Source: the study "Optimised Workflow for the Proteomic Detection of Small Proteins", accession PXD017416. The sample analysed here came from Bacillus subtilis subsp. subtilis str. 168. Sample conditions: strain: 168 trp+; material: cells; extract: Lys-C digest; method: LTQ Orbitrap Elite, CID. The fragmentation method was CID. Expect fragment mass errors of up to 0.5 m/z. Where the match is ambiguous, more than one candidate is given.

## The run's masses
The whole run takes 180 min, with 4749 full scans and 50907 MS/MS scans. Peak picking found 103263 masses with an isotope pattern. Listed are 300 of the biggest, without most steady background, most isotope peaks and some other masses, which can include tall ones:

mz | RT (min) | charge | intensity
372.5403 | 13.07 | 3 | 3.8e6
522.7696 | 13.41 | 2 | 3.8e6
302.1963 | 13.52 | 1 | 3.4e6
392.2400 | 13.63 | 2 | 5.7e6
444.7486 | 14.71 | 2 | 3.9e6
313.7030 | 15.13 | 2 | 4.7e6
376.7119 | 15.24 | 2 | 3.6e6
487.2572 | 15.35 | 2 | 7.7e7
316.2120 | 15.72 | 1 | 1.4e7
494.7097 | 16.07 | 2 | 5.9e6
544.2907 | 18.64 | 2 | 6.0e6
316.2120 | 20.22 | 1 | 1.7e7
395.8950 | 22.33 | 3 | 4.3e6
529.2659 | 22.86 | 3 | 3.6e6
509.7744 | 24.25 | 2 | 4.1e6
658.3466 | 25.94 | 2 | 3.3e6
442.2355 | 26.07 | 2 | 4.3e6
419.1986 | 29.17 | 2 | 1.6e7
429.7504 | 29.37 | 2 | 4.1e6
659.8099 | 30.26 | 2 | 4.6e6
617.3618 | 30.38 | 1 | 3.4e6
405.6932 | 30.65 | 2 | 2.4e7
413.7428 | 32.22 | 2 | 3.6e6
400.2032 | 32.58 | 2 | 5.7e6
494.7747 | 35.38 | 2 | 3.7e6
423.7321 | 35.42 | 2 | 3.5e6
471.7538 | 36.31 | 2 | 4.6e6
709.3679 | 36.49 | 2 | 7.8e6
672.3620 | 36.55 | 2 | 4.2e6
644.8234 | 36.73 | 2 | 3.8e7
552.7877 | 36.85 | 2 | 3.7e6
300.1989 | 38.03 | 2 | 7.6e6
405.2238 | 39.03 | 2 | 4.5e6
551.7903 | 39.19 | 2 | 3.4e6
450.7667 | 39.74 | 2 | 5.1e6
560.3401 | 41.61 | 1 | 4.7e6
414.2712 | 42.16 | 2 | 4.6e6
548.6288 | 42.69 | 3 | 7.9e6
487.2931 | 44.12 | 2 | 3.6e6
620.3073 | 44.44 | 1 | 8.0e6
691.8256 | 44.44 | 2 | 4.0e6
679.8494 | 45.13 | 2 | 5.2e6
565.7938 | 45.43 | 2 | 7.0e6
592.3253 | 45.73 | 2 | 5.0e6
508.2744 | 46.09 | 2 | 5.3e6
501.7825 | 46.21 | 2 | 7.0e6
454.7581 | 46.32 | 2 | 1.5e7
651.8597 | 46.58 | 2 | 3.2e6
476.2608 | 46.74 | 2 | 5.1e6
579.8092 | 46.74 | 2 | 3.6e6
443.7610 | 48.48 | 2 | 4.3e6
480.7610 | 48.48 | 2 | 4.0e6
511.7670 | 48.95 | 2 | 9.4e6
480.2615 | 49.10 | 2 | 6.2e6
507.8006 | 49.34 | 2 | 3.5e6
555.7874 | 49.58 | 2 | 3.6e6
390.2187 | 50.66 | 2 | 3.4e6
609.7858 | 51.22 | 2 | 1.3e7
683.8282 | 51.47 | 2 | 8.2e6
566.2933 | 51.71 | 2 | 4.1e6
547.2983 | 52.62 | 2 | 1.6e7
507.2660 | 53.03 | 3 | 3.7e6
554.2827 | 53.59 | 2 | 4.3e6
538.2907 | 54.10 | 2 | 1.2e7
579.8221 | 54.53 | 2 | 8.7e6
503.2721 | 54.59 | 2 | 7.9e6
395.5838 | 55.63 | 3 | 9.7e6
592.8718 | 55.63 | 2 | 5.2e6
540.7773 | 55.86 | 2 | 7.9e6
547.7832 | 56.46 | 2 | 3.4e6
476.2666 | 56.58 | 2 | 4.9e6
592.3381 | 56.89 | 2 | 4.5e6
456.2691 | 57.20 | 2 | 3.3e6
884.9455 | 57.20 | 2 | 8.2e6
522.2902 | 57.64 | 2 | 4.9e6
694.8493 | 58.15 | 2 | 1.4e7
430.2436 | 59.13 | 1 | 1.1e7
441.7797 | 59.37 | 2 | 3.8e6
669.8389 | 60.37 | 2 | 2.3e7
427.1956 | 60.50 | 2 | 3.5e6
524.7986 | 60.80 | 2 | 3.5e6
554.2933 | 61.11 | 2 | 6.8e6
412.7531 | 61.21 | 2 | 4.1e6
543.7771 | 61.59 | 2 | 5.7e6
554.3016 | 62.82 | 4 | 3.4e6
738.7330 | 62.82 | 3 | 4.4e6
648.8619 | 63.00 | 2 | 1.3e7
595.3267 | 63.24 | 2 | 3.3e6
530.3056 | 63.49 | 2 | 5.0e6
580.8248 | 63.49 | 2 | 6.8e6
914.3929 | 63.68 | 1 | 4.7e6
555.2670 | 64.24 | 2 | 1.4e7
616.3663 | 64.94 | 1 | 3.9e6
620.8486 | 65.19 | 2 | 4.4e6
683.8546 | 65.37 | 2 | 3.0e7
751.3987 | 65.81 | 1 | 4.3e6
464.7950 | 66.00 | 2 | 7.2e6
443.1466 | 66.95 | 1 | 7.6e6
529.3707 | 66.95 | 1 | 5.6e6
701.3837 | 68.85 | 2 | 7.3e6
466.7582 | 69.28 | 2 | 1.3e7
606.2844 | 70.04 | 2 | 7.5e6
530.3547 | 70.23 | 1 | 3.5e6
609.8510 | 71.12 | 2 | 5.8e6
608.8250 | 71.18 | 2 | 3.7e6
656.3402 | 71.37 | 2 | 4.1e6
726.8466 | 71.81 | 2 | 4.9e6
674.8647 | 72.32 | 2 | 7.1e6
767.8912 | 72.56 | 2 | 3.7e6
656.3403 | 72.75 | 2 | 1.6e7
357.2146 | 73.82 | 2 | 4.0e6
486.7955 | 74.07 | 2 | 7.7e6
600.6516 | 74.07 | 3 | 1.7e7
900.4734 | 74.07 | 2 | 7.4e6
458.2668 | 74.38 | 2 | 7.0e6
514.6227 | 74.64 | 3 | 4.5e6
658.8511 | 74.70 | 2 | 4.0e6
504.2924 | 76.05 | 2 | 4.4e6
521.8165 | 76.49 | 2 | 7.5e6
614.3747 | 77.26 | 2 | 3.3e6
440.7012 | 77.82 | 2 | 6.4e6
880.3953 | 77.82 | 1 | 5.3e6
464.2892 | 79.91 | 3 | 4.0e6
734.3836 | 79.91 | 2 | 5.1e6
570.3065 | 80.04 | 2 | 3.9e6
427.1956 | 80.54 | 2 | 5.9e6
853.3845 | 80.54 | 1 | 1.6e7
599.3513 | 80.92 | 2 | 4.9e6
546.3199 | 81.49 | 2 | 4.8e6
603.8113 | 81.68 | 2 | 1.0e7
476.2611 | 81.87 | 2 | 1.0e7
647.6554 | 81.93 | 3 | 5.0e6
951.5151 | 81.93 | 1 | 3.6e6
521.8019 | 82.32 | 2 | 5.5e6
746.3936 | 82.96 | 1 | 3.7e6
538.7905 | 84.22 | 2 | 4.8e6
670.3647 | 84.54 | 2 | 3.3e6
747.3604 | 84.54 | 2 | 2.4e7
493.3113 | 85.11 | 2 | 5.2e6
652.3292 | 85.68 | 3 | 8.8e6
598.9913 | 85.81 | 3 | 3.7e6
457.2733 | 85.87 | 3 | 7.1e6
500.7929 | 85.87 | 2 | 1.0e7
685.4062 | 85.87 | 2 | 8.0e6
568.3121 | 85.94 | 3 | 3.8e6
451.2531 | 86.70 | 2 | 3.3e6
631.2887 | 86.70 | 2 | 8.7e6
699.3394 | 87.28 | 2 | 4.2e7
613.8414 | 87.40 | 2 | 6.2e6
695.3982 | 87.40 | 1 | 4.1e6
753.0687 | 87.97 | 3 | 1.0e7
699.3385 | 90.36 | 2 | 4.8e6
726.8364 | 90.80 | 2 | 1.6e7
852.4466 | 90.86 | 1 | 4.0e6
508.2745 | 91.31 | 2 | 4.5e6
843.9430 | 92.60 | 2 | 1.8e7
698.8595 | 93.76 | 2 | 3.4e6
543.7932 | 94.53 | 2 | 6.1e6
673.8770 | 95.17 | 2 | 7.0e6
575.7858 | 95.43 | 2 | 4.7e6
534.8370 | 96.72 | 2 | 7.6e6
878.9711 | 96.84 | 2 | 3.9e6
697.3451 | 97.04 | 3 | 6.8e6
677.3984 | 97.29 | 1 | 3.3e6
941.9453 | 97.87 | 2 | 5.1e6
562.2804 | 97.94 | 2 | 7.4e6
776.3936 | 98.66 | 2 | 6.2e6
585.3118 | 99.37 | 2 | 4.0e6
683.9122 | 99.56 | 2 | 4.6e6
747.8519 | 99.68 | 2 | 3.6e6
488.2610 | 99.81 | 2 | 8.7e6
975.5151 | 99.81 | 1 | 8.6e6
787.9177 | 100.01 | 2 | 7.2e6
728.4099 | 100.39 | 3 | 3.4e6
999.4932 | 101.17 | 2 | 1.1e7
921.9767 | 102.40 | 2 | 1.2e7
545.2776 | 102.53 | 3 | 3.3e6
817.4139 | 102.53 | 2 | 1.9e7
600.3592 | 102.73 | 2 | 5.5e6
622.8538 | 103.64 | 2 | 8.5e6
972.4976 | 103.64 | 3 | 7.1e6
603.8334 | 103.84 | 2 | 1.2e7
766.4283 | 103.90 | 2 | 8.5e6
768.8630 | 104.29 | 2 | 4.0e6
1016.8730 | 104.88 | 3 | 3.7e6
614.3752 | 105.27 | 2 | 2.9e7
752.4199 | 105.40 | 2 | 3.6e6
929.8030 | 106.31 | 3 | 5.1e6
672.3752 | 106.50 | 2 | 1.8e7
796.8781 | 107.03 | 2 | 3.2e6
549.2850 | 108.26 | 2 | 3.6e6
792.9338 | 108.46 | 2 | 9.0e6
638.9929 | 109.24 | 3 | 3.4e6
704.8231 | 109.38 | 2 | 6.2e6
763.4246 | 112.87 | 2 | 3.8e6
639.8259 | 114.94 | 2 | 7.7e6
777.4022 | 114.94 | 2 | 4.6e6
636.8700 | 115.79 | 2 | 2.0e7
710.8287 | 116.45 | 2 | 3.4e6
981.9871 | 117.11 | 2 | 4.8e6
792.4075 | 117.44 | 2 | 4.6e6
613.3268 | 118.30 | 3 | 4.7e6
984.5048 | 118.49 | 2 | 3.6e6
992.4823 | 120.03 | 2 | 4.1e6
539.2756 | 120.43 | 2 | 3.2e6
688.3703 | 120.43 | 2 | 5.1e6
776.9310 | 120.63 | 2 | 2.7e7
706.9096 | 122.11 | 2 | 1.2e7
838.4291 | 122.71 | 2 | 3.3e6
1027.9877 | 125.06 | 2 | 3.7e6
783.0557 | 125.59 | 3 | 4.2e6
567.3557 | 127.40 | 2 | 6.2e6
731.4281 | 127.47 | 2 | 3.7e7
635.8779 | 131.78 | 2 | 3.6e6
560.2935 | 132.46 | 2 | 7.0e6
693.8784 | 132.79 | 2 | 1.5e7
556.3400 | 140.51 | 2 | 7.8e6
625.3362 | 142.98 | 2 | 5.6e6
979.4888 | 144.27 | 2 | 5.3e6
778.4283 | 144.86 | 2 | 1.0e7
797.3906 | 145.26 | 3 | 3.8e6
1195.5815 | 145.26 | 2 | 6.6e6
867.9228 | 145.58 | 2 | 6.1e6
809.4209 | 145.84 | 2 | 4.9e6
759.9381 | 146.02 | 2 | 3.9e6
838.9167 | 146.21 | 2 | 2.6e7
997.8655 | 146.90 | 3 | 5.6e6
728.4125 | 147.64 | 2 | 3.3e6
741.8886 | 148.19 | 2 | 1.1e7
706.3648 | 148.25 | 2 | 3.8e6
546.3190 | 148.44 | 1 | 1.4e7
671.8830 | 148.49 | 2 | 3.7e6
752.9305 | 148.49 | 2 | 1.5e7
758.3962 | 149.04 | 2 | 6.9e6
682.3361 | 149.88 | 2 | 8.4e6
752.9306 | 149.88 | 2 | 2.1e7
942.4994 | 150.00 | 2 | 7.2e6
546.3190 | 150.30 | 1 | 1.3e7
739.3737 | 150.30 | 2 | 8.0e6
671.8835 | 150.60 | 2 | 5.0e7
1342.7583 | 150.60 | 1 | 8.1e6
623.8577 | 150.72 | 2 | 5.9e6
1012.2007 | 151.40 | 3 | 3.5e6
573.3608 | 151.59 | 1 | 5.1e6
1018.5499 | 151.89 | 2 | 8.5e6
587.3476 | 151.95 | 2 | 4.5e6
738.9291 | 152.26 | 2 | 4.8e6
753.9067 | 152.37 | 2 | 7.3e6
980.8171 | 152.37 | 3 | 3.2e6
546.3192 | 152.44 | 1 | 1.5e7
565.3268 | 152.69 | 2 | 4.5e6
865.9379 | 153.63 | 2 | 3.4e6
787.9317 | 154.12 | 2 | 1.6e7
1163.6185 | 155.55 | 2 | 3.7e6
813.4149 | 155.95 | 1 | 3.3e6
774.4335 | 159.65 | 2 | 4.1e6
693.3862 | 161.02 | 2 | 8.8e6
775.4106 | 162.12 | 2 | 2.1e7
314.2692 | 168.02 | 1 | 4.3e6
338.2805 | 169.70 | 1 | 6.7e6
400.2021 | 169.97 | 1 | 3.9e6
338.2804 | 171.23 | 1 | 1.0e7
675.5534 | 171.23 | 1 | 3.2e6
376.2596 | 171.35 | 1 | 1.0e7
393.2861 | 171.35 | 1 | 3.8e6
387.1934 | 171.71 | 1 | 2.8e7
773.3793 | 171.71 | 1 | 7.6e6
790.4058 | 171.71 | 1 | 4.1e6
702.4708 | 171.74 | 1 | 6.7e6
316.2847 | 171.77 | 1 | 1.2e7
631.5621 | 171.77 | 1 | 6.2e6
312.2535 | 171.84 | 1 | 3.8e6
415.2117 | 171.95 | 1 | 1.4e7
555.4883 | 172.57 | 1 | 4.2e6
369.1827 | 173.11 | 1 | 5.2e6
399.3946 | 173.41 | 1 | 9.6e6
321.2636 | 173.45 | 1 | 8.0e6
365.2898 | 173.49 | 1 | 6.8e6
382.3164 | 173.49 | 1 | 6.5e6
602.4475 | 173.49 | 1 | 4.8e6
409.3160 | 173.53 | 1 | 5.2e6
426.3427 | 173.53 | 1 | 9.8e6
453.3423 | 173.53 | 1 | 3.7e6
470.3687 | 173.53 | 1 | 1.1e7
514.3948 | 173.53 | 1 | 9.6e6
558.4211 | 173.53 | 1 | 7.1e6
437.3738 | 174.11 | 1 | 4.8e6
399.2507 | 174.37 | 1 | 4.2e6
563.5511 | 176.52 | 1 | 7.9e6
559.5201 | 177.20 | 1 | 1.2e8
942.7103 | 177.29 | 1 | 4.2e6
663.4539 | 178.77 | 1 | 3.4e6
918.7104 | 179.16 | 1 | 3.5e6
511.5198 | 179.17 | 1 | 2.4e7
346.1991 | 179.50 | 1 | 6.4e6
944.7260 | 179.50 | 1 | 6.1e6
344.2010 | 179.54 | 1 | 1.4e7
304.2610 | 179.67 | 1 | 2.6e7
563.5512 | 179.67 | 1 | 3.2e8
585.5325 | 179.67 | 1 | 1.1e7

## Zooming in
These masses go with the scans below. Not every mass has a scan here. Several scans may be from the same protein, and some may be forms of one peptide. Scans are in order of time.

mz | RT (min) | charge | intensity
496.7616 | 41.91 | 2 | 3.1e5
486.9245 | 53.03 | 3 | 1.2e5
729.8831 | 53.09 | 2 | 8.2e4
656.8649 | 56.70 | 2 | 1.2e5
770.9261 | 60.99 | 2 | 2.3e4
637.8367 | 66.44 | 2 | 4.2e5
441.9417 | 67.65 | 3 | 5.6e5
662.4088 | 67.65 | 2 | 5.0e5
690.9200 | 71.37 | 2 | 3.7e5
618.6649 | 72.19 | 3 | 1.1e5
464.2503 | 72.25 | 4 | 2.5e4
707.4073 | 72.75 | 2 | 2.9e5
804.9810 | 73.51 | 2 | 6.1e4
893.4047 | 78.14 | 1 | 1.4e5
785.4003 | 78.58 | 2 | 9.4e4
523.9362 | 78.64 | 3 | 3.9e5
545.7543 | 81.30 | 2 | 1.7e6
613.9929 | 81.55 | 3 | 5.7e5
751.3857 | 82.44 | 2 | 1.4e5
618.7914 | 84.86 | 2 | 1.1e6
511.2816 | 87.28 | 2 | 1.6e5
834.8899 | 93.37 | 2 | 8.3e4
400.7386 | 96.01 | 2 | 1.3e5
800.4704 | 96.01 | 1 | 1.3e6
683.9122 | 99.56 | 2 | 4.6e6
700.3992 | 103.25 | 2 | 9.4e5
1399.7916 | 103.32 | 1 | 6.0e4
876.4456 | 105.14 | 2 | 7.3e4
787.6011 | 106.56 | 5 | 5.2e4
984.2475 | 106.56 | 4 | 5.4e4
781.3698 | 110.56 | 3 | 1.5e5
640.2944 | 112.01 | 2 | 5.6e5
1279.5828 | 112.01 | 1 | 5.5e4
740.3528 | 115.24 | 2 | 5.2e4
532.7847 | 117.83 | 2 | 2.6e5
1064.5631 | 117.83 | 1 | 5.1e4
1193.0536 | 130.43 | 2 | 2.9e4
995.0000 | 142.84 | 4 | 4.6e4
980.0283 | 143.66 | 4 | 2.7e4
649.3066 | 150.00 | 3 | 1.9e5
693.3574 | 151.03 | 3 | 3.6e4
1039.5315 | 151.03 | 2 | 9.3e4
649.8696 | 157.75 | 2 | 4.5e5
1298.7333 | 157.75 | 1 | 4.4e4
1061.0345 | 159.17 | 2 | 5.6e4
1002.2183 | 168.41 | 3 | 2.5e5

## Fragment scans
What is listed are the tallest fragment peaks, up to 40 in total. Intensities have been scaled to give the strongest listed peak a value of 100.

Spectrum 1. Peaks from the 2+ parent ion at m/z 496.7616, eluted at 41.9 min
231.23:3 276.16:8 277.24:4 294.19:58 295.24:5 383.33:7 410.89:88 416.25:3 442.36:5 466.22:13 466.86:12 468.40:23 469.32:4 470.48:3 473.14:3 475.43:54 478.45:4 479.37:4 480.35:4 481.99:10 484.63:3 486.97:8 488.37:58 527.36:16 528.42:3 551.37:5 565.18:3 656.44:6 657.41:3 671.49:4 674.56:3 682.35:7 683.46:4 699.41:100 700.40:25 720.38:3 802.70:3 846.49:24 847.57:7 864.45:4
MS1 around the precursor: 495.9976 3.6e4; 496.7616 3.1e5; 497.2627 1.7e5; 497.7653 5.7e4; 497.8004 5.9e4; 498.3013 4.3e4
Fragment annotation:
699.41 → b6
410.89 → y7(2+)
294.19 → y2
700.40 → b6 isotope
846.49 → b7
847.57 → b7 isotope
682.35 → b6-NH3
442.36 → b3
551.37 → y5
480.35 → y4
Peptide matches:
#1 [Carbamyl]-EIRAGEFK (0.85)

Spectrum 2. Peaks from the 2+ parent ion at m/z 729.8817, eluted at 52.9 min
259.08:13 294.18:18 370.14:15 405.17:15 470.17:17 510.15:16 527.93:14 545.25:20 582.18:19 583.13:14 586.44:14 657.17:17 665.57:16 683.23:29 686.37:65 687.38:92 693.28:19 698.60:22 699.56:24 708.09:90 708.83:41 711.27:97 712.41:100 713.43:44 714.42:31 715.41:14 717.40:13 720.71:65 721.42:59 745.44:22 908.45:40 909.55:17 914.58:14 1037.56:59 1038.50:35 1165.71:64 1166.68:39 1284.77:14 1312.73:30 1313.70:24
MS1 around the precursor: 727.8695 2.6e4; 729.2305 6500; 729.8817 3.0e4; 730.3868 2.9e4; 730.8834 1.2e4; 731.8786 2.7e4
Fragment annotation:
720.71 → parent-H2O(2+)
1165.71 → b10
1037.56 → b9
908.45 → b8
1166.68 → b10 isotope
1038.50 → b9 isotope
1312.73 → b11
1313.70 → b11 isotope
745.44 → b7
545.25 → b5
294.18 → y2
657.17 → b11(2+)
909.55 → b8 isotope
405.17 → y3-NH3 or y6-H2O(2+)
586.44 → y9(2+)
1284.77 → a11
914.58 → y7
717.40 → a7
Peptide matches:
#1 TSVTRSIYEQFK (0.99)

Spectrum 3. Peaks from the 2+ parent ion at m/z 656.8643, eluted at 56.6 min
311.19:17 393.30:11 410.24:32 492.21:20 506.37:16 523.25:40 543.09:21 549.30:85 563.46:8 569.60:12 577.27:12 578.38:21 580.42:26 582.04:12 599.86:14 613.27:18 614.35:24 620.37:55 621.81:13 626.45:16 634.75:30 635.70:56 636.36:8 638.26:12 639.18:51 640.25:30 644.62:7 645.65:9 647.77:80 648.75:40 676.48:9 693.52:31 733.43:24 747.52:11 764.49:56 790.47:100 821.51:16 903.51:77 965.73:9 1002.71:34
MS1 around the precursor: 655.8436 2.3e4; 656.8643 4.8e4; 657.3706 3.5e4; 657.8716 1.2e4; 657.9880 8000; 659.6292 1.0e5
Fragment annotation:
790.47 → y10
549.30 → y7
647.77 → parent-H2O(2+)
903.51 → y11
764.49 → b8
620.37 → y8
523.25 → b5
1002.71 → y12
410.24 → b4
693.52 → b7
580.42 → b6
733.43 → y9
492.21 → y6
311.19 → b3
821.51 → b9
506.37 → b5-NH3
599.86 → y14(2+)
747.52 → b8-NH3
393.30 → b4-NH3
676.48 → b7-NH3
563.46 → b6-NH3
Peptide matches:
#1 NPVVIGIAGGSGSGK (0.99)

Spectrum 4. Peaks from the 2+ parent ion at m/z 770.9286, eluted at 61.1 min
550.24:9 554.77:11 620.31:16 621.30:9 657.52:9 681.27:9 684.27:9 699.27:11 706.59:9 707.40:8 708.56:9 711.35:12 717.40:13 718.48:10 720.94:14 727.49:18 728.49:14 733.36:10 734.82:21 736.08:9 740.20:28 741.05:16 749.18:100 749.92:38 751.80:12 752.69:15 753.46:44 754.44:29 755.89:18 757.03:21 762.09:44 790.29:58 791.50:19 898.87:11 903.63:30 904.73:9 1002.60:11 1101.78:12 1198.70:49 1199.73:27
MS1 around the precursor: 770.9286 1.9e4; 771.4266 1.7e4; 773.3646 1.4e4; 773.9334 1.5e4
Compared with scan 3, this peptide measures about 228.13 Da heavier. The peaks in common include scan 3's y8, y9, y10, y11 and y12.
Fragment annotation:
790.29 → y10
1198.70 → y14
762.09 → parent-H2O(2+)
903.63 → y11
1199.73 → y14 isotope
620.31 → y8
720.94 → y16(2+)
1101.78 → y13
1002.60 → y12
733.36 → y9
904.73 → y11 isotope
Peptide matches:
#1 [Carbamyl]-GKNPVVIGIAGGSGSGK (0.85)

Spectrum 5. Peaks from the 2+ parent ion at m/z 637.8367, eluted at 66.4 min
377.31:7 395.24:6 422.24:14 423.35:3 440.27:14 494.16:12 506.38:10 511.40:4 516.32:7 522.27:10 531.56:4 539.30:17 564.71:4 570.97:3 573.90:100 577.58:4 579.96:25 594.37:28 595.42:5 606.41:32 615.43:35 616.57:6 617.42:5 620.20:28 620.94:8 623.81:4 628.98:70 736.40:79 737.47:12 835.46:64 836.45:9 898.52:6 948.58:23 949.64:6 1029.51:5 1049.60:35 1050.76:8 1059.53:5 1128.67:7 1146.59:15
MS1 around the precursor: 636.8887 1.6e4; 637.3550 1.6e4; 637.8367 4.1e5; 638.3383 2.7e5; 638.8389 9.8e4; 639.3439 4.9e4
Fragment annotation:
573.90 → y10(2+)
736.40 → y6
628.98 → parent-H2O(2+)
835.46 → y7
1049.60 → y9
948.58 → y8
539.30 → b5
1146.59 → y10
422.24 → b4-H2O
440.27 → b4
737.47 → y6 isotope
506.38 → y4
836.45 → y7 isotope
1050.76 → y9 isotope
377.31 → y3
516.32 → y9-H2O(2+)
898.52 → b8
949.64 → y8 isotope
1029.51 → b9
511.40 → a5
423.35 → b4-H2O isotope
Peptide matches:
#1 [Carbamidomethyl]-APTLVTEEMVK (0.75)

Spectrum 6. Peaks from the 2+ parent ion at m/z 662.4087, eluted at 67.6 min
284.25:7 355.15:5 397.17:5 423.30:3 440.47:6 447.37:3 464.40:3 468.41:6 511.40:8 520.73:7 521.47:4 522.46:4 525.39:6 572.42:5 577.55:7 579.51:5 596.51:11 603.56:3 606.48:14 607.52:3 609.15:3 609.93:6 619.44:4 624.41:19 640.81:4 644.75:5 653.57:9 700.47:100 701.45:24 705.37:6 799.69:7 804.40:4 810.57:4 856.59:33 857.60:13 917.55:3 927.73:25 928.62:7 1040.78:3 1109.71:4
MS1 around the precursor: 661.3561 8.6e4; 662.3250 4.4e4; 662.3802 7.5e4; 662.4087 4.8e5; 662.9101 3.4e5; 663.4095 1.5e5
Fragment annotation:
700.47 → y7
856.59 → y9
927.73 → y10
701.45 → y7 isotope
624.41 → b7
606.48 → b7-H2O
857.60 → y9 isotope
596.51 → a7
653.57 → parent-H2O(2+)
928.62 → y10 isotope
577.55 → y12(2+)
284.25 → b3
468.41 → b5
525.39 → b6
440.47 → a5
464.40 → y10(2+)
607.52 → b7-H2O isotope
447.37 → y4
1040.78 → y11
603.56 → y6
Peptide matches:
#1 GILLAGVPGVSRGK (0.99)

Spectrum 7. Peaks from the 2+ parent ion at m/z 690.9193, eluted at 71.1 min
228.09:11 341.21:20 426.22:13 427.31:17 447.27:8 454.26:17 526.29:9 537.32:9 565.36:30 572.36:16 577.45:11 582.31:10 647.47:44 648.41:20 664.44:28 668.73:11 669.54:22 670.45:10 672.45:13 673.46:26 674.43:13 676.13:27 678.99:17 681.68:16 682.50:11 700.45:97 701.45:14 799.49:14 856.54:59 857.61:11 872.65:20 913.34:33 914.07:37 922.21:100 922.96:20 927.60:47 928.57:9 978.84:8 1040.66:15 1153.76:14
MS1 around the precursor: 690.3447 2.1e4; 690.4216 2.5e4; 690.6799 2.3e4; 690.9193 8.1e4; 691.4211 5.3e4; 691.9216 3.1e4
Relative to scan 6, the neutral mass is about 57.02 Da heavier. Shared peaks include that scan's y4, y7, y9, y10, y11 and y12(2+). Moved by the same mass: scan 6's b3 to 341.21, b6 to 582.31.
Fragment annotation:
700.45 → y7
856.54 → y9
927.60 → y10
341.21 → b3
454.26 → b4
1040.66 → y11
701.45 → y7 isotope
1153.76 → y12
799.49 → y8
228.09 → b2
857.61 → y9 isotope
577.45 → y12(2+)
582.31 → b6
928.57 → y10 isotope
447.27 → y4
Peptide matches:
#1 [Carbamidomethyl]-GILLAGVPGVSRGK (0.60)

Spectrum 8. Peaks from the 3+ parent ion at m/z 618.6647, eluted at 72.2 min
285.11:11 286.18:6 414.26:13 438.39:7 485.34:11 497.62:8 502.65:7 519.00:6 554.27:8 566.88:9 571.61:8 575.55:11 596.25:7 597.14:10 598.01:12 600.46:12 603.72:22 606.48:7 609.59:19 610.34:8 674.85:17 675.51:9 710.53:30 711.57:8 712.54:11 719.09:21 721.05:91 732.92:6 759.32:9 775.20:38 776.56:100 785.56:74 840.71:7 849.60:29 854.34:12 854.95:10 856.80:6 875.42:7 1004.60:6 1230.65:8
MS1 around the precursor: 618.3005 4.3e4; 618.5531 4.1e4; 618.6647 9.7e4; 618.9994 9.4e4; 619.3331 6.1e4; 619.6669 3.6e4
Fragment annotation:
776.56 → b12(2+)
721.05 → y11(2+)
785.56 → y12(2+)
849.60 → y13(2+)
414.26 → b3
854.34 → b13(2+)
712.54 → y5
285.11 → b2
566.88 → y13(3+)
571.61 → b9(2+)
1230.65 → y9
438.39 → y6(2+)
606.48 → b5-H2O
502.65 → y7(2+)
875.42 → y6
1004.60 → y7
Peptide matches:
#1 [Carbamidomethyl]-VKEPLPEEYVYFRK (0.85)

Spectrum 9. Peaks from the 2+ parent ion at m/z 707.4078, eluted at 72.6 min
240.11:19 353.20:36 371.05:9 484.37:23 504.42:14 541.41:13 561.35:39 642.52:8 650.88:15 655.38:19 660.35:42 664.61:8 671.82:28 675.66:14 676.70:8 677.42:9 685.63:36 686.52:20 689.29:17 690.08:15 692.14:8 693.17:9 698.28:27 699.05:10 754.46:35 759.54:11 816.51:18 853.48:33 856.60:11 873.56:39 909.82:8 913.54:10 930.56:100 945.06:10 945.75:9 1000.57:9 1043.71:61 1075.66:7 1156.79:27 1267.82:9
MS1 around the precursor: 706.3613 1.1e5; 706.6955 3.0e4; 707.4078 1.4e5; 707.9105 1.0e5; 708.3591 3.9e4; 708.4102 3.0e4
Fragment annotation:
930.56 → y11
1043.71 → y12
660.35 → y7
561.35 → y6
873.56 → y10
353.20 → b3-H2O
754.46 → b8
853.48 → b9
1156.79 → y13
698.28 → parent-H2O(2+)
484.37 → b4
240.11 → b2-H2O
655.38 → b7
816.51 → y9
504.42 → y5
541.41 → b5
759.54 → y8
856.60 → y10-NH3
913.54 → y11-NH3
1267.82 → b14
Peptide matches:
#1 [Carbamidomethyl]-VTIIGGGVVGTNAAK (0.70)

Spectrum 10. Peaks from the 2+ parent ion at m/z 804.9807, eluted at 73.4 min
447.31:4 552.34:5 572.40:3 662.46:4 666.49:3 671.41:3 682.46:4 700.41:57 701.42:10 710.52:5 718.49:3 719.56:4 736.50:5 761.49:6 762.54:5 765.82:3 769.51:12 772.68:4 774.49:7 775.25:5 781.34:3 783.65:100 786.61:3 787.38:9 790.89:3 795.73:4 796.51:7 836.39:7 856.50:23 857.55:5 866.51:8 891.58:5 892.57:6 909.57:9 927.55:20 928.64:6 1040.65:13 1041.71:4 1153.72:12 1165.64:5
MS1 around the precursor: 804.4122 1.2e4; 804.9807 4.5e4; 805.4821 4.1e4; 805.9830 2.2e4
Fragment annotation:
700.41 → y7
856.50 → y9
927.55 → y10
1040.65 → y11
1153.72 → y12
701.42 → y7 isotope
909.57 → b10
928.64 → y10 isotope
892.57 → b10-NH3
736.50 → b8-NH3
891.58 → b10-H2O
552.34 → b6-NH3
857.55 → y9 isotope
662.46 → y14(2+)
447.31 → y4
1041.71 → y11 isotope
Peptide matches:
#1 [Carbamyl]-GGKGILLAGVPGVSRGK (0.30)
#2 GGK[Carbamyl]GILLAGVPGVSRGK (0.05)

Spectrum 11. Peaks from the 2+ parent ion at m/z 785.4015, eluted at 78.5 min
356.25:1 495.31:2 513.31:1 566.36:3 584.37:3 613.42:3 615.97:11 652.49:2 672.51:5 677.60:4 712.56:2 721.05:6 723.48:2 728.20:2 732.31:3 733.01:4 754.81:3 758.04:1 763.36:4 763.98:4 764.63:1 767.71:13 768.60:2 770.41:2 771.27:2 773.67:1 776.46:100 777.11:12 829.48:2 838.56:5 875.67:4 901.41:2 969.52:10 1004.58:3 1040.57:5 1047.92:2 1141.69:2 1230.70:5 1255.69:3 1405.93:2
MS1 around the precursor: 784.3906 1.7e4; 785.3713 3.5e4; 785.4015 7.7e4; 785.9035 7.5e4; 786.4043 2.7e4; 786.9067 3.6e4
Relative to scan 8, this peptide measures about 284.18 Da lighter. The peaks in common include scan 8's y5, y6, y7, y9 and y11(2+).
Fragment annotation:
776.46 → parent-H2O(2+)
615.97 → y9(2+)
721.05 → y11(2+)
1230.70 → y9
672.51 → y10(2+)
875.67 → y6
613.42 → y4
566.36 → b5
1004.58 → y7
712.56 → y5
Peptide matches:
#1 EPLPEEYVYFRK (0.99)

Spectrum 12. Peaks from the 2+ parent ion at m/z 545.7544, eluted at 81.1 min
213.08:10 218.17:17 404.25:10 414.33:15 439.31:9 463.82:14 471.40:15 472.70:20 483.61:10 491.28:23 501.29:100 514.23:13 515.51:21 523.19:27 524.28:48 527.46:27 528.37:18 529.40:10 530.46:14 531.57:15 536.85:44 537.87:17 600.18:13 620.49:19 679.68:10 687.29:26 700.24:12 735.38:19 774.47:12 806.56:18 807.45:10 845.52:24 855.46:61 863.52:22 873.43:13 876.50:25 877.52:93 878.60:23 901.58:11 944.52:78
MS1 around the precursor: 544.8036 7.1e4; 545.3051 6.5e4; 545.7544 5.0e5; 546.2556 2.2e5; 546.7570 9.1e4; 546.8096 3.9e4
Fragment annotation:
944.52 → b9
855.46 → b8-H2O
536.85 → parent-H2O(2+)
687.29 → b6
845.52 → y9-H2O or a8
491.28 → y6
863.52 → y9
620.49 → y7
735.38 → y8
218.17 → y3
471.40 → b4
600.18 → b5
873.43 → b8
774.47 → b7
404.25 → y5
Peptide matches:
#1 [Carbamyl]-ALQDESSVAGA (0.80)

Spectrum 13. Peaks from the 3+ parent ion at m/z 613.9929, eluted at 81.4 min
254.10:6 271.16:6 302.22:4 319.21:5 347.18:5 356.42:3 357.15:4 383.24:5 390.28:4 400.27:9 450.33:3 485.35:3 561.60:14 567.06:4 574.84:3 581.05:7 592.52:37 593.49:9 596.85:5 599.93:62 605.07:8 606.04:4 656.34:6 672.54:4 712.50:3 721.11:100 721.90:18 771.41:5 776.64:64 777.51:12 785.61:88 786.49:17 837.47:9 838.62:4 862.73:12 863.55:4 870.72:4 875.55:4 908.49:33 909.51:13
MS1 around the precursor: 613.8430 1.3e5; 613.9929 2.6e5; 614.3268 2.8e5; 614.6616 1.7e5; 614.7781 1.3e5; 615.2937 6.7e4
Compared with scan 8, the neutral mass is about 14.02 Da lighter. The peaks in common include that scan's y5, y6, y11(2+) and y12(2+). Shifted by that mass: scan 8's b2 to 271.16, b3 to 400.27.
Fragment annotation:
721.11 → y11(2+)
785.61 → y12(2+)
776.64 → y12-H2O(2+)
400.27 → b3
254.10 → b2-NH3
271.16 → b2
383.24 → b3-NH3
875.55 → y6
672.54 → y10(2+)
712.50 → y5
450.33 → y3
Peptide matches:
#1 [Carbamyl]-VKEPLPEEYVYFRK (0.55)
#2 VK[Carbamyl]EPLPEEYVYFRK (0.35)

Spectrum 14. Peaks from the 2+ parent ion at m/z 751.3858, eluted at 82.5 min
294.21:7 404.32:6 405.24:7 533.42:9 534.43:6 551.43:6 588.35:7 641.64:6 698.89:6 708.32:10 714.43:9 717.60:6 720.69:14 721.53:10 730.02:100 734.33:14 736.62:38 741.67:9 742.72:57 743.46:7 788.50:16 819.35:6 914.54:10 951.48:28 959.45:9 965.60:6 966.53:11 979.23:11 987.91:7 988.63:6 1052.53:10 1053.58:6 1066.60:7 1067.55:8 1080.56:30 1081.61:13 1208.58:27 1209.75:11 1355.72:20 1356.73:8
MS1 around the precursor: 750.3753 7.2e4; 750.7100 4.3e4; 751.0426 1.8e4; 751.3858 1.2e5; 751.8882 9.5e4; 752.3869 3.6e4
Relative to scan 2, this peptide measures about 43.01 Da heavier. Recurring here: that scan's y2 and y7. Moved by the same mass: scan 2's b5 to 588.35, b7 to 788.50, b8 to 951.48, b9 to 1080.56, b10 to 1208.58.
Fragment annotation:
742.72 → parent-H2O(2+)
1080.56 → b9
951.48 → b8
1208.58 → b10
1355.72 → b11
788.50 → b7
1081.61 → b9 isotope
1209.75 → b10 isotope
914.54 → y7
1052.53 → y8-H2O or a9
714.43 → y5
533.42 → y4-H2O
1356.73 → b11 isotope
588.35 → b5
294.21 → y2
551.43 → y4
Peptide matches:
#1 [Carbamyl]-TSVTRSIYEQFK (0.85)

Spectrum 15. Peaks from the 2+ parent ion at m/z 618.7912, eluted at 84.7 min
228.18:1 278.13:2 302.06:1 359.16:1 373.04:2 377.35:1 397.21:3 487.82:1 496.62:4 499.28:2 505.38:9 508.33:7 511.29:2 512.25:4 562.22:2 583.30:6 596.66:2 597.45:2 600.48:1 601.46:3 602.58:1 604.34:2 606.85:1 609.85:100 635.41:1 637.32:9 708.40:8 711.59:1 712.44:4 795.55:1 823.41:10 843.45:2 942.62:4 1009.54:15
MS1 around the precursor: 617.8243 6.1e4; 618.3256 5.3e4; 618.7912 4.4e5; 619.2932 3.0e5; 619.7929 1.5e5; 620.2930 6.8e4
Fragment annotation:
609.85 → parent-H2O(2+)
1009.54 → y8
823.41 → y7
637.32 → y5
505.38 → y8(2+)
708.40 → y6
508.33 → y4
583.30 → b5-NH3
512.25 → b4-NH3
712.44 → b6-NH3
397.21 → b3-NH3
278.13 → y2
843.45 → b7-NH3
511.29 → b4-H2O
228.18 → b2
Peptide matches:
#1 QVWDAEMVMK (0.99)

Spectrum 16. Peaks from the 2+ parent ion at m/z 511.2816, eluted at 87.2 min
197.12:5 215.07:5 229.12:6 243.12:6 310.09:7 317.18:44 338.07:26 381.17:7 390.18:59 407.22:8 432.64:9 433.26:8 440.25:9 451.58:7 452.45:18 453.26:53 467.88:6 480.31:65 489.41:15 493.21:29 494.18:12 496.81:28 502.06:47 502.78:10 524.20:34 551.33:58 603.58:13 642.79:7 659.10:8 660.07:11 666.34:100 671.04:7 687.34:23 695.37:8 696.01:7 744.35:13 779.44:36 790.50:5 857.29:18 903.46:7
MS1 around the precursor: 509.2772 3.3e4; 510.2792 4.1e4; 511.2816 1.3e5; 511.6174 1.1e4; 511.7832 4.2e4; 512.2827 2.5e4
Fragment annotation:
666.34 → y6
480.31 → y4
390.18 → y7(2+)
551.33 → y5
453.26 → b4-H2O
502.06 → parent-H2O(2+)
317.18 → y3
779.44 → y7
524.20 → b5-H2O
338.07 → b3-H2O
687.34 → b6-H2O
744.35 → b7-H2O
243.12 → b2
215.07 → a2
Peptide matches:
#1 ELLDAYGLK (0.95)

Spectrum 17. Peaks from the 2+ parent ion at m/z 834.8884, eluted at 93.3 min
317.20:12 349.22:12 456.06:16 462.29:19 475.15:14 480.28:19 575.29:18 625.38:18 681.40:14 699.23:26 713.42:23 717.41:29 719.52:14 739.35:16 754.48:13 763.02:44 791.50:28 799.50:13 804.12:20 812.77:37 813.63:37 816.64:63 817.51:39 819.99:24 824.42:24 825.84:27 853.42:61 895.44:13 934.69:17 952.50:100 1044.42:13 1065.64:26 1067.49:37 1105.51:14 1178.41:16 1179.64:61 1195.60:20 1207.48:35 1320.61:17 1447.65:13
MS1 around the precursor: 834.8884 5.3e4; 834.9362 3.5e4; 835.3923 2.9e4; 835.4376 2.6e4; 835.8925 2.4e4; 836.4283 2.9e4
Fragment annotation:
952.50 → y8
853.42 → y7
763.02 → y13(2+)
1067.49 → y9
1207.48 → b10
717.41 → b6
825.84 → parent-H2O(2+)
699.23 → b6-H2O
713.42 → y12(2+)
1195.60 → y10
462.29 → y4
625.38 → y5
1320.61 → b11
739.35 → y6
1044.42 → b9
349.22 → y3
317.20 → a3
Peptide matches:
#1 [Carbamyl]-TVTEQDVNNYLDSK (0.85)

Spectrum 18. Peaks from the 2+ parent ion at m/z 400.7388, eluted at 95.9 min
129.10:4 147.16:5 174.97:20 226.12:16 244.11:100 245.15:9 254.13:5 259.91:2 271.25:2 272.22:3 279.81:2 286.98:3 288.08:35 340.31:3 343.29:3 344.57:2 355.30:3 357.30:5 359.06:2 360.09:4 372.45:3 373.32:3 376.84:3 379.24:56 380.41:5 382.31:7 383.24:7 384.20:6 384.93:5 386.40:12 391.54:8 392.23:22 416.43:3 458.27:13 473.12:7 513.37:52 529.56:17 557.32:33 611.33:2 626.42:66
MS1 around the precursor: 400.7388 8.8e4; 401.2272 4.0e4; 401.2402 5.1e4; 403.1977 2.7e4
Fragment annotation:
244.11 → y2
626.42 → y6
513.37 → y5
288.08 → b2
557.32 → b5
174.97 → b1
226.12 → y2-H2O
458.27 → b4
129.10 → y1-H2O
373.32 → a3
343.29 → y3
Peptide matches:
#1 [Carbamyl]-MIIGVPK (0.85)

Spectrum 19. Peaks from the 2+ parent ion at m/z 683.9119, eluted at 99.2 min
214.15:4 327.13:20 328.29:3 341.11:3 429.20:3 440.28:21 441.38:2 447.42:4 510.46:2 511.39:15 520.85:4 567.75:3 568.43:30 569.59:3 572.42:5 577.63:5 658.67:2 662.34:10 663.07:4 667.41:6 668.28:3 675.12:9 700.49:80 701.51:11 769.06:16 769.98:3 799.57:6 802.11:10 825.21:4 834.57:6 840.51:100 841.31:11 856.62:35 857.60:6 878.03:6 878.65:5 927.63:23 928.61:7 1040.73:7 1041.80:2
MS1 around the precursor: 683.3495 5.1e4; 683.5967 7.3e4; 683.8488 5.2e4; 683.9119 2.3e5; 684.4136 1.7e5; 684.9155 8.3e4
Compared with scan 6, this peptide measures about 43.01 Da heavier. Recurring here: scan 6's y4, y7, y9, y10, y11 and y12(2+). Moved by the same mass: that scan's b3 to 327.13, b5 to 511.39, b6 to 568.43, b7 to 667.41.
Fragment annotation:
700.49 → y7
856.62 → y9
568.43 → b6
927.63 → y10
440.28 → b4
327.13 → b3
511.39 → b5
701.51 → y7 isotope
675.12 → parent-H2O(2+)
928.61 → y10 isotope
1040.73 → y11
857.60 → y9 isotope
667.41 → b7
799.57 → y8
577.63 → y12(2+)
447.42 → y4
214.15 → b2
520.85 → y11(2+)
569.59 → b6 isotope
668.28 → b7 isotope
1041.80 → y11 isotope
441.38 → b4 isotope
Peptide matches:
#1 [Carbamyl]-GILLAGVPGVSRGK (0.90)

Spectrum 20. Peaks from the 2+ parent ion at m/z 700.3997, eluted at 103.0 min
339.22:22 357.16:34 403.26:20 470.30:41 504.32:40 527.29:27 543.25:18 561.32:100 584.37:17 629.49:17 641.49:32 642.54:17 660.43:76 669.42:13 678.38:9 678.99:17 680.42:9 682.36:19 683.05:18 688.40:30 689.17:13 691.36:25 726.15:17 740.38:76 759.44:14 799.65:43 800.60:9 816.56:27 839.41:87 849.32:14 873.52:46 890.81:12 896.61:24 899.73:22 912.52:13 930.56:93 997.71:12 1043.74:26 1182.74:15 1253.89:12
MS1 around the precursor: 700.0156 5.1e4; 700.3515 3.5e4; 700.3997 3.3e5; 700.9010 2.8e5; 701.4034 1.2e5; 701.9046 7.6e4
Fragment annotation:
561.32 → y6
930.56 → y11
839.41 → b9
740.38 → b8
660.43 → y7
873.52 → y10
470.30 → b4
504.32 → y5
357.16 → b3
641.49 → b7
527.29 → b5
816.56 → y9
1043.74 → y12
691.36 → parent-H2O(2+)
896.61 → b10
339.22 → b3-H2O
403.26 → y4
543.25 → y6-H2O
584.37 → b6
642.54 → b7 isotope
629.49 → y14(2+)
1182.74 → b13
759.44 → y8
912.52 → y11-H2O
997.71 → b11
Peptide matches:
#1 [Carbamyl]-VTIIGGGVVGTNAAK (0.90)

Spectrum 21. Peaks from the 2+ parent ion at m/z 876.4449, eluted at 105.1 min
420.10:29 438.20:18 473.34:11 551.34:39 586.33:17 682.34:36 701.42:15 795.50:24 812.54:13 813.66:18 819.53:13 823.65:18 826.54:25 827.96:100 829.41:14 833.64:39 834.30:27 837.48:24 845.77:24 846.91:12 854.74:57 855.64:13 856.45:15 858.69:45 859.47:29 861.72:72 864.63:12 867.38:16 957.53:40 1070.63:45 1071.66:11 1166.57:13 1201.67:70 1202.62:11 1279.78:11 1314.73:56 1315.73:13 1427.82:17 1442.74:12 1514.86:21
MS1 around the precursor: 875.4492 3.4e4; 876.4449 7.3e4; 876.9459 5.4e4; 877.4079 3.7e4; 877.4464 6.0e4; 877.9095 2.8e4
Fragment annotation:
1201.67 → y9
1314.73 → y10
1070.63 → y8
957.53 → y7
551.34 → b5
682.34 → b6
420.10 → b4-H2O
826.54 → y13(2+)
795.50 → b7
1514.86 → y12
438.20 → b4
586.33 → y4
1427.82 → y11
867.38 → parent-H2O(2+)
701.42 → y5
829.41 → y6
1166.57 → b10
1315.73 → y10 isotope
1442.74 → b12
1071.66 → y8 isotope
1202.62 → y9 isotope
473.34 → y3
1279.78 → b11
Peptide matches:
#1 [Carbamyl]-GHSILMIQQDLYYK (0.85)

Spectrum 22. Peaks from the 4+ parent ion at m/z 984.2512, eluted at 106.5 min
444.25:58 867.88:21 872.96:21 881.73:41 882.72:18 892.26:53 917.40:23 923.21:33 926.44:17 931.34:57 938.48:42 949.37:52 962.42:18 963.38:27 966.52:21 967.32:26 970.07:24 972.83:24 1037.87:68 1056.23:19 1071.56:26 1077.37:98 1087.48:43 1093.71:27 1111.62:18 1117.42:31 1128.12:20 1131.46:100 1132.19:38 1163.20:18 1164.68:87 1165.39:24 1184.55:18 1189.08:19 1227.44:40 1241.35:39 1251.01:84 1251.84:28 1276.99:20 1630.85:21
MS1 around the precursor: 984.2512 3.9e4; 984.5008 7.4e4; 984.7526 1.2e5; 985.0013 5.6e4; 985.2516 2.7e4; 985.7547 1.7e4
Fragment annotation:
1131.46 → b32(3+)
1164.68 → b33(3+)
1251.01 → y35(3+)
1037.87 → y18(2+)
444.25 → y4
931.34 → b19(2+)
1087.48 → y19(2+)
881.73 → b18(2+)
1227.44 → y34(3+)
1241.35 → y22(2+)
923.21 → y25(3+) or b27(3+)
1276.99 → y23(2+)
1184.55 → y21(2+)
1163.20 → b23(2+)
926.44 → b9
Peptide matches:
#1 ALADNTALRAGLNTANGHVTYEAVARDLGYEYVPAEK (0.90)

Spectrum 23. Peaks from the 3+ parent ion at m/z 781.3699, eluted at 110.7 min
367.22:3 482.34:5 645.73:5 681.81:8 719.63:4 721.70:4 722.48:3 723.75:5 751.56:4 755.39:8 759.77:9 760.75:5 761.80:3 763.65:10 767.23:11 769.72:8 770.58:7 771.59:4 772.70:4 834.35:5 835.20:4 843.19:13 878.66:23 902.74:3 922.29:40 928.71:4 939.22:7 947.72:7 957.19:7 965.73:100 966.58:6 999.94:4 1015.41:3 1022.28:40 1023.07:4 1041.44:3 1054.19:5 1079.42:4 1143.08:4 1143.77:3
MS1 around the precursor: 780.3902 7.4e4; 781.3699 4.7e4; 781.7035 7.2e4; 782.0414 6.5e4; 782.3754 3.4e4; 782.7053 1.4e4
Fragment annotation:
965.73 → y17(2+)
1022.28 → y18(2+)
922.29 → y16(2+)
878.66 → y15(2+)
843.19 → y14(2+)
482.34 → b5-H2O
Peptide matches:
#1 EGIISSAQDFNDYVIDAGYHK (0.90)

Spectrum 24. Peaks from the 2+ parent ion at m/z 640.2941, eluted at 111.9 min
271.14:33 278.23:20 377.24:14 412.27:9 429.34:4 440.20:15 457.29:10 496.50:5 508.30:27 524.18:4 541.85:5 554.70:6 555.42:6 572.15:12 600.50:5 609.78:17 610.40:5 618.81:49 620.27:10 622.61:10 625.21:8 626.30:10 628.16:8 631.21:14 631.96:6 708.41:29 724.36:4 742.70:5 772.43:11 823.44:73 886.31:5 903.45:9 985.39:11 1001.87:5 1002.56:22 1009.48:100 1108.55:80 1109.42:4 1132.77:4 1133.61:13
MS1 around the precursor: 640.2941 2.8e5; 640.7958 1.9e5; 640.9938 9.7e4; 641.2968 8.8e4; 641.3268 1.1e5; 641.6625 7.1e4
Against scan 15, the neutral mass is about 43.01 Da heavier. The peaks in common include scan 15's y2, y4, y6, y7 and y8. Shifted by that mass: that scan's b2 to 271.14.
Fragment annotation:
1009.48 → y8
1108.55 → y9
823.44 → y7
271.14 → b2
708.41 → y6
508.30 → y4
1002.56 → b8
278.23 → y2
440.20 → b3-NH3
631.21 → parent-H2O(2+)
377.24 → y3
1133.61 → b9
985.39 → b8-NH3
772.43 → b6
626.30 → b5-NH3
620.27 → y5-NH3
457.29 → b3
412.27 → y7(2+)
903.45 → b7
554.70 → y9(2+)
886.31 → b7-NH3
429.34 → a3
1109.42 → y9 isotope
Peptide matches:
#1 [Carbamyl]-QVWDAEMVMK (0.85)

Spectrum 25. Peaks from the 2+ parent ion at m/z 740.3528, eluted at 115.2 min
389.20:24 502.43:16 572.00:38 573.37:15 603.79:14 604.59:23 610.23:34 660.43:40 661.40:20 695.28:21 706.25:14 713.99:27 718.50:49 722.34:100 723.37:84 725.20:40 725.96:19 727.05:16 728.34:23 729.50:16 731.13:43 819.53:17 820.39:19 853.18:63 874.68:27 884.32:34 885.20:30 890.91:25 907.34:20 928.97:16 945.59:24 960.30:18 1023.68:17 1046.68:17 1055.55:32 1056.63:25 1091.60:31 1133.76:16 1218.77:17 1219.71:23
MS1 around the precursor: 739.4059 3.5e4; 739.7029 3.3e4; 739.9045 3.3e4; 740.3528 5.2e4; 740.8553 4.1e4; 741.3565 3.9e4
Fragment annotation:
731.13 → parent-H2O(2+)
660.43 → y6
1091.60 → b11
874.68 → y8
389.20 → y3
945.59 → y9
661.40 → y6 isotope
907.34 → b9
820.39 → b8
960.30 → b10-H2O
1046.68 → y10
1133.76 → y11
502.43 → y4
573.37 → y5
Peptide matches:
#1 [Carbamyl]-DGMSTADVSAILEK (0.60)

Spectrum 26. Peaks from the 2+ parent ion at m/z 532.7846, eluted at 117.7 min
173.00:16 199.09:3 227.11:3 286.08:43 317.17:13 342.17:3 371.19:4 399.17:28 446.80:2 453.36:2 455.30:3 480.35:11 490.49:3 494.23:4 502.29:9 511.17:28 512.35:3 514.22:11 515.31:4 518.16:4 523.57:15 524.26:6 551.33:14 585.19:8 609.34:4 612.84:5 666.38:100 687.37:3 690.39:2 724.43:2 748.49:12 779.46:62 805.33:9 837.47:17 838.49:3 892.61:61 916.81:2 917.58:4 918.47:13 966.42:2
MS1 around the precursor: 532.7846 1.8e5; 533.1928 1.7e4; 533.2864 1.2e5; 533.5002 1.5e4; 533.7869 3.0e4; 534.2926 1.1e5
Relative to scan 16, this peptide measures about 43.01 Da heavier. The peaks in common include that scan's y3, y4, y5, y6 and y7. Shifted by that mass: that scan's b2 to 286.08.
Fragment annotation:
666.38 → y6
779.46 → y7
892.61 → y8
286.08 → b2
399.17 → b3
173.00 → b1
523.57 → parent-H2O(2+)
551.33 → y5
317.17 → y3
918.47 → b8
748.49 → b6
480.35 → y4
514.22 → b4
805.33 → b7
585.19 → b5
515.31 → b4 isotope
371.19 → a3
446.80 → y8(2+)
Peptide matches:
#1 [Carbamyl]-ELLDAYGLK (0.90)

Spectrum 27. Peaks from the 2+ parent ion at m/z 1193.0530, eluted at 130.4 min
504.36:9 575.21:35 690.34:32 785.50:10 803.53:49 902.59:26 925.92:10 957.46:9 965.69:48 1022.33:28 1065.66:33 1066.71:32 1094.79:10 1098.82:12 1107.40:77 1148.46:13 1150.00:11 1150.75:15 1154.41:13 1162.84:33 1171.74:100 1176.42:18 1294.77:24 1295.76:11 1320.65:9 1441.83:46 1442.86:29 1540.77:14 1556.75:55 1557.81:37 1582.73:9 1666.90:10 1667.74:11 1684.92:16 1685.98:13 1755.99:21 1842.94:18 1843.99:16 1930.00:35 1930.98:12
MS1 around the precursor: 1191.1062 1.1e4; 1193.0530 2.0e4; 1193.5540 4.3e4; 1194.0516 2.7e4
Fragment annotation:
1107.40 → y20(2+)
1556.75 → y13
803.53 → y7
965.69 → y17(2+)
1441.83 → y12
1557.81 → y13 isotope
1930.00 → y17
575.21 → y5
1065.66 → y9
690.34 → y6
1442.86 → y12 isotope
1022.33 → y18(2+)
902.59 → y8
1294.77 → y11
1755.99 → y15
1842.94 → y16
1843.99 → y16 isotope
1684.92 → y14
1685.98 → y14 isotope
1930.98 → y17 isotope
1295.76 → y11 isotope
785.50 → y7-H2O
1666.90 → y14-H2O
504.36 → y4
1320.65 → b12
1582.73 → b14
Peptide matches:
#1 [Carbamyl]-EGIISSAQDFNDYVIDAGYHK (0.80)

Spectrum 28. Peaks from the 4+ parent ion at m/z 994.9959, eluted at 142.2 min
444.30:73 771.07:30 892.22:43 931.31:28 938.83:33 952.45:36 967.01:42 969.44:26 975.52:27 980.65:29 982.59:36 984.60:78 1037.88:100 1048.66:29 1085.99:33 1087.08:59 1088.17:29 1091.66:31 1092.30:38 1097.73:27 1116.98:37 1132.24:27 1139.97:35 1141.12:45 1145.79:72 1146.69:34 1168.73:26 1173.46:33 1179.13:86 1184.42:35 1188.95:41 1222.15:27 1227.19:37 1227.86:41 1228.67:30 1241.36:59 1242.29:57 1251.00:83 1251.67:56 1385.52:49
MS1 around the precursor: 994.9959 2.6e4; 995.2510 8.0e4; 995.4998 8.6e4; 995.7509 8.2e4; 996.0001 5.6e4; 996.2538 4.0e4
Fragment annotation:
1037.88 → y18(2+)
1251.00 → y35(3+)
444.30 → y4
1145.79 → b32(3+)
1241.36 → y22(2+)
1087.08 → y19(2+)
1188.95 → y33(3+)
1227.19 → y34(3+)
1116.98 → y31(3+)
952.45 → b19(2+)
1184.42 → y21(2+) or b23(2+)
771.07 → y20(3+)
980.65 → y8-H2O
1048.66 → b30(3+)
931.31 → b27-H2O(3+)
1097.73 → b11
969.44 → b9
1168.73 → y10
Peptide matches:
#1 [Carbamyl]-ALADNTALRAGLNTANGHVTYEAVARDLGYEYVPAEK (0.25)

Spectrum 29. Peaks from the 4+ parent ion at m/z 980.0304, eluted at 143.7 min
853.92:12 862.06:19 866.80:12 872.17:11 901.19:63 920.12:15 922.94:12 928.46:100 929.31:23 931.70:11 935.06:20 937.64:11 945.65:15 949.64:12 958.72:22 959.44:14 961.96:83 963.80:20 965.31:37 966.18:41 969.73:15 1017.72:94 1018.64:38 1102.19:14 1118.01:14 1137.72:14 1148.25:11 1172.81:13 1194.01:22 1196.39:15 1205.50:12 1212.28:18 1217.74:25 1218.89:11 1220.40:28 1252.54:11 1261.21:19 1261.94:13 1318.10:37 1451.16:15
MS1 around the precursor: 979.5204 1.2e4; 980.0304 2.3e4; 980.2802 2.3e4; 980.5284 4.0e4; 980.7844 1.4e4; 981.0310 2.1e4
Fragment annotation:
1017.72 → y9
1018.64 → y9 isotope
965.31 → y18(2+)
1217.74 → y11
1194.01 → b23(2+)
1451.16 → b28(2+)
959.44 → b9-H2O
1205.50 → b11-NH3
1218.89 → y11 isotope
Peptide matches:
#1 [Carbamyl]-HGVVHYAVANMPGAVPRTSTIALTNVTVPYALQIANK (0.25)

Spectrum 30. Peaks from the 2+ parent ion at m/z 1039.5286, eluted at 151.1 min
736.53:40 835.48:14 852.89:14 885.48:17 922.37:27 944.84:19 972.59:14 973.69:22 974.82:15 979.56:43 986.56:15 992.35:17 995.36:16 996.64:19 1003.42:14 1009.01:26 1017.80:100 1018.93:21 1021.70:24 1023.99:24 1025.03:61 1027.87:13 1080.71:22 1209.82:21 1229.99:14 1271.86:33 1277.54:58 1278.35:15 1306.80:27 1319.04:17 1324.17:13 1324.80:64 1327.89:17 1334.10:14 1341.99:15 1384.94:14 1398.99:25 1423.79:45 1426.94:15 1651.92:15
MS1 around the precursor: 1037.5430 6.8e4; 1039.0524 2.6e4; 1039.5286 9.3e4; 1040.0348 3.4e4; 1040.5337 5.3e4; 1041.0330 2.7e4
Fragment annotation:
1324.80 → y12
1423.79 → y13
979.56 → y9
736.53 → y6
1306.80 → y12-H2O
922.37 → y8
1080.71 → y10
1209.82 → y11
1651.92 → y15
835.48 → y7
Peptide matches:
#1 SLLIDIVDETGSVSEEMLK (0.99)

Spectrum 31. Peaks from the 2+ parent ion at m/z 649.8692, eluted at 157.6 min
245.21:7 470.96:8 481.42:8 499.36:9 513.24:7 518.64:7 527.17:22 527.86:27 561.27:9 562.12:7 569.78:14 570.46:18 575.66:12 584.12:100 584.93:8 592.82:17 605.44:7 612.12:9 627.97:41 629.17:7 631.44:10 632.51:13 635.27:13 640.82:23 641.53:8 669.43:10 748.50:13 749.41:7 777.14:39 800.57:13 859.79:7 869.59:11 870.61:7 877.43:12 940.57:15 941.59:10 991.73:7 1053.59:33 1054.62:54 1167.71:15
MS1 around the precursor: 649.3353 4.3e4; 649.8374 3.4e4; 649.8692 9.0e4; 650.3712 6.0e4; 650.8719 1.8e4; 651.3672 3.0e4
Fragment annotation:
1054.62 → b9
640.82 → parent-H2O(2+)
1167.71 → b10
800.57 → y7
869.59 → b7
669.43 → y6-H2O
499.36 → b4
481.42 → b4-H2O
870.61 → b7 isotope
245.21 → y2
Peptide matches:
#1 [Carbamyl]-IQTILEQNAIL (0.85)

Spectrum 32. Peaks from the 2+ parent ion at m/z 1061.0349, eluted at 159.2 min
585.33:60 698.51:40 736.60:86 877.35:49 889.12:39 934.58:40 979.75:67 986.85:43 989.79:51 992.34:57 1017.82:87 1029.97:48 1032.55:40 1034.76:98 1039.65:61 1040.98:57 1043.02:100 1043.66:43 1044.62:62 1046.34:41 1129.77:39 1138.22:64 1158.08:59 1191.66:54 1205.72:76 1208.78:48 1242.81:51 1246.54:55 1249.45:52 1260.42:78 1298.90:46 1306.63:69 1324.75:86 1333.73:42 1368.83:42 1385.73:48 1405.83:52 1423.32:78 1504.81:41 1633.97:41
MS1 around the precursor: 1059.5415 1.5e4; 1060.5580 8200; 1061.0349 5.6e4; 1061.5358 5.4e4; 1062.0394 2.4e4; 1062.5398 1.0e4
Fragment annotation:
1324.75 → y12
736.60 → y6
979.75 → y9
585.33 → b5
1385.73 → b13
698.51 → b6
Peptide matches:
#1 [Carbamyl]-SLLIDIVDETGSVSEEMLK (0.40)

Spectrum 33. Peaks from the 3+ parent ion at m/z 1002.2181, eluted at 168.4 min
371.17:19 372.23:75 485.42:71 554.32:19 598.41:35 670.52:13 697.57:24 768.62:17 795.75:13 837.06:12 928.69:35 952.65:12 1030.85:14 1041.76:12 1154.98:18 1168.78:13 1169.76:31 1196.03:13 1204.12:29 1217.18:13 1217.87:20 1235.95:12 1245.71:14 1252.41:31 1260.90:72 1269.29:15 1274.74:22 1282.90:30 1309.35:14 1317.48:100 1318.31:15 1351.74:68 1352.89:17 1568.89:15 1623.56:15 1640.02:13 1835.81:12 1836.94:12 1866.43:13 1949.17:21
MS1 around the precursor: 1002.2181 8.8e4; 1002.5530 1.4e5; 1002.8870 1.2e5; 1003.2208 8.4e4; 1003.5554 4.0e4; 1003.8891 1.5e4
Fragment annotation:
1317.48 → b25(2+)
372.23 → y4
1260.90 → b24(2+)
485.42 → y5
1351.74 → b13
598.41 → y6
928.69 → y9
1204.12 → b23(2+)
697.57 → y7
554.32 → b5-H2O
371.17 → b3
1154.98 → b22(2+) or y11
1352.89 → b13 isotope
768.62 → y8
1168.78 → y23(2+)
1217.18 → y24(2+)
1041.76 → y10
Peptide matches:
#1 [Carbamyl]-TLISNPVNIADAVAEADLLIC[Carbamidomethyl]AVLIPGAK (0.30)

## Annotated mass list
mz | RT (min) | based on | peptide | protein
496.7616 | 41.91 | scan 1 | [Carbamyl]-EIRAGEFK | yqzC
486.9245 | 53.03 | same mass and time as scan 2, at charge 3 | TSVTRSIYEQFK | udk
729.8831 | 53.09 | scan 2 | TSVTRSIYEQFK | udk
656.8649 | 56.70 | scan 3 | NPVVIGIAGGSGSGK | udk
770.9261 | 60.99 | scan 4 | [Carbamyl]-GKNPVVIGIAGGSGSGK | udk
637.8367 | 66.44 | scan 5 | [Carbamidomethyl]-APTLVTEEMVK (uncertain) | ald, if the peptide is right
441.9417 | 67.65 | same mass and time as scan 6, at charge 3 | GILLAGVPGVSRGK | ald
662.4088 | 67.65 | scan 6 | GILLAGVPGVSRGK | ald
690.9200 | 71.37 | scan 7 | [Carbamidomethyl]-GILLAGVPGVSRGK (uncertain) | ald, if the peptide is right
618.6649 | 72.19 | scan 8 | [Carbamidomethyl]-VKEPLPEEYVYFRK | ald
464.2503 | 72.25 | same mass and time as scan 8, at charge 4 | [Carbamidomethyl]-VKEPLPEEYVYFRK | ald
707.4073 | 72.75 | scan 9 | [Carbamidomethyl]-VTIIGGGVVGTNAAK (uncertain) | ald, if the peptide is right
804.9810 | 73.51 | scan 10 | [Carbamyl]-GGKGILLAGVPGVSRGK (only a guess) | ald, if the peptide is right
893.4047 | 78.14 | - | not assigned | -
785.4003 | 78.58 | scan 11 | EPLPEEYVYFRK | ald
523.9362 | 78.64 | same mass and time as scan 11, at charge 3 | EPLPEEYVYFRK | ald
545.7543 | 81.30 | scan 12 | [Carbamyl]-ALQDESSVAGA (uncertain) | ald, if the peptide is right
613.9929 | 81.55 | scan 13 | [Carbamyl]-VKEPLPEEYVYFRK (site uncertain) | ald
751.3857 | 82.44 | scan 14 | [Carbamyl]-TSVTRSIYEQFK | udk
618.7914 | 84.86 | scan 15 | QVWDAEMVMK | ald
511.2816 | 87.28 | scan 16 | ELLDAYGLK | ybeY
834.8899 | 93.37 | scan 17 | [Carbamyl]-TVTEQDVNNYLDSK | yqzC
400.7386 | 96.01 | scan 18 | [Carbamyl]-MIIGVPK | ald
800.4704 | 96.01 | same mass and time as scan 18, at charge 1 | [Carbamyl]-MIIGVPK | ald
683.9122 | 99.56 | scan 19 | [Carbamyl]-GILLAGVPGVSRGK | ald
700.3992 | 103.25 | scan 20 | [Carbamyl]-VTIIGGGVVGTNAAK | ald
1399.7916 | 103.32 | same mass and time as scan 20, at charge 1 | [Carbamyl]-VTIIGGGVVGTNAAK | ald
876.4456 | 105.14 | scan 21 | [Carbamyl]-GHSILMIQQDLYYK | udk
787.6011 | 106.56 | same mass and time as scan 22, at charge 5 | ALADNTALRAGLNTANGHVTYEAVARDLGYEYVPAEK | ald
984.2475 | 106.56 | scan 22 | ALADNTALRAGLNTANGHVTYEAVARDLGYEYVPAEK | ald
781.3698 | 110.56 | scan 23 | EGIISSAQDFNDYVIDAGYHK | yqzC
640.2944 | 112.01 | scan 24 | [Carbamyl]-QVWDAEMVMK | ald
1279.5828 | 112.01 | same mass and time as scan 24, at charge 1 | [Carbamyl]-QVWDAEMVMK | ald
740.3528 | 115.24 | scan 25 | [Carbamyl]-DGMSTADVSAILEK (uncertain) | yqzC, if the peptide is right
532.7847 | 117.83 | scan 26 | [Carbamyl]-ELLDAYGLK | ybeY
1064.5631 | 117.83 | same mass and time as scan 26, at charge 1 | [Carbamyl]-ELLDAYGLK | ybeY
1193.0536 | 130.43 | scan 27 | [Carbamyl]-EGIISSAQDFNDYVIDAGYHK (uncertain) | yqzC, if the peptide is right
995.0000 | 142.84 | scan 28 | [Carbamyl]-ALADNTALRAGLNTANGHVTYEAVARDLGYEYVPAEK (only a guess) | ald, if the peptide is right
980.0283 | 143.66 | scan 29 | [Carbamyl]-HGVVHYAVANMPGAVPRTSTIALTNVTVPYALQIANK (only a guess) | ald, if the peptide is right
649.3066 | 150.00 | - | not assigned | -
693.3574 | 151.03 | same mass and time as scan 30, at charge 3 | SLLIDIVDETGSVSEEMLK | ybeY
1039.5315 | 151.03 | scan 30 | SLLIDIVDETGSVSEEMLK | ybeY
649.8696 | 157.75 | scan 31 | [Carbamyl]-IQTILEQNAIL | udk
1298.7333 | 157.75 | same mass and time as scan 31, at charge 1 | [Carbamyl]-IQTILEQNAIL | udk
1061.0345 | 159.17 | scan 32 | [Carbamyl]-SLLIDIVDETGSVSEEMLK (only a guess) | ybeY, if the peptide is right
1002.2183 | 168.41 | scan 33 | [Carbamyl]-TLISNPVNIADAVAEADLLIC[Carbamidomethyl]AVLIPGAK (only a guess) | ald, if the peptide is right

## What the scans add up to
- Scans 1, 17 and 23: 3 peptides of Uncharacterized protein YqzC (yqzC, O32023). These scans cover residues 40-53 and 110-138 of its 154 residues. Scans 25 and 27 may belong here too.
- Scans 2, 3, 4, 14, 21 and 31: 5 peptides of Uridine kinase (udk, O32033). These scans cover residues 2-44 and 201-211 of its 211 residues.
- Scans 6, 8, 11, 13, 15, 18, 19, 20, 22 and 24: 7 peptides of Alanine dehydrogenase (ald, Q08352). These scans cover residues 1-7, 63-86, 155-183 and 331-367 of its 378 residues. Scans 5, 7, 9, 10, 12, 28, 29 and 33 may belong here too.
- Scans 16, 26 and 30: 2 peptides of Endoribonuclease YbeY (ybeY, P46347). These scans cover residues 2-20 and 147-155 of its 157 residues. Scan 32 may belong here too.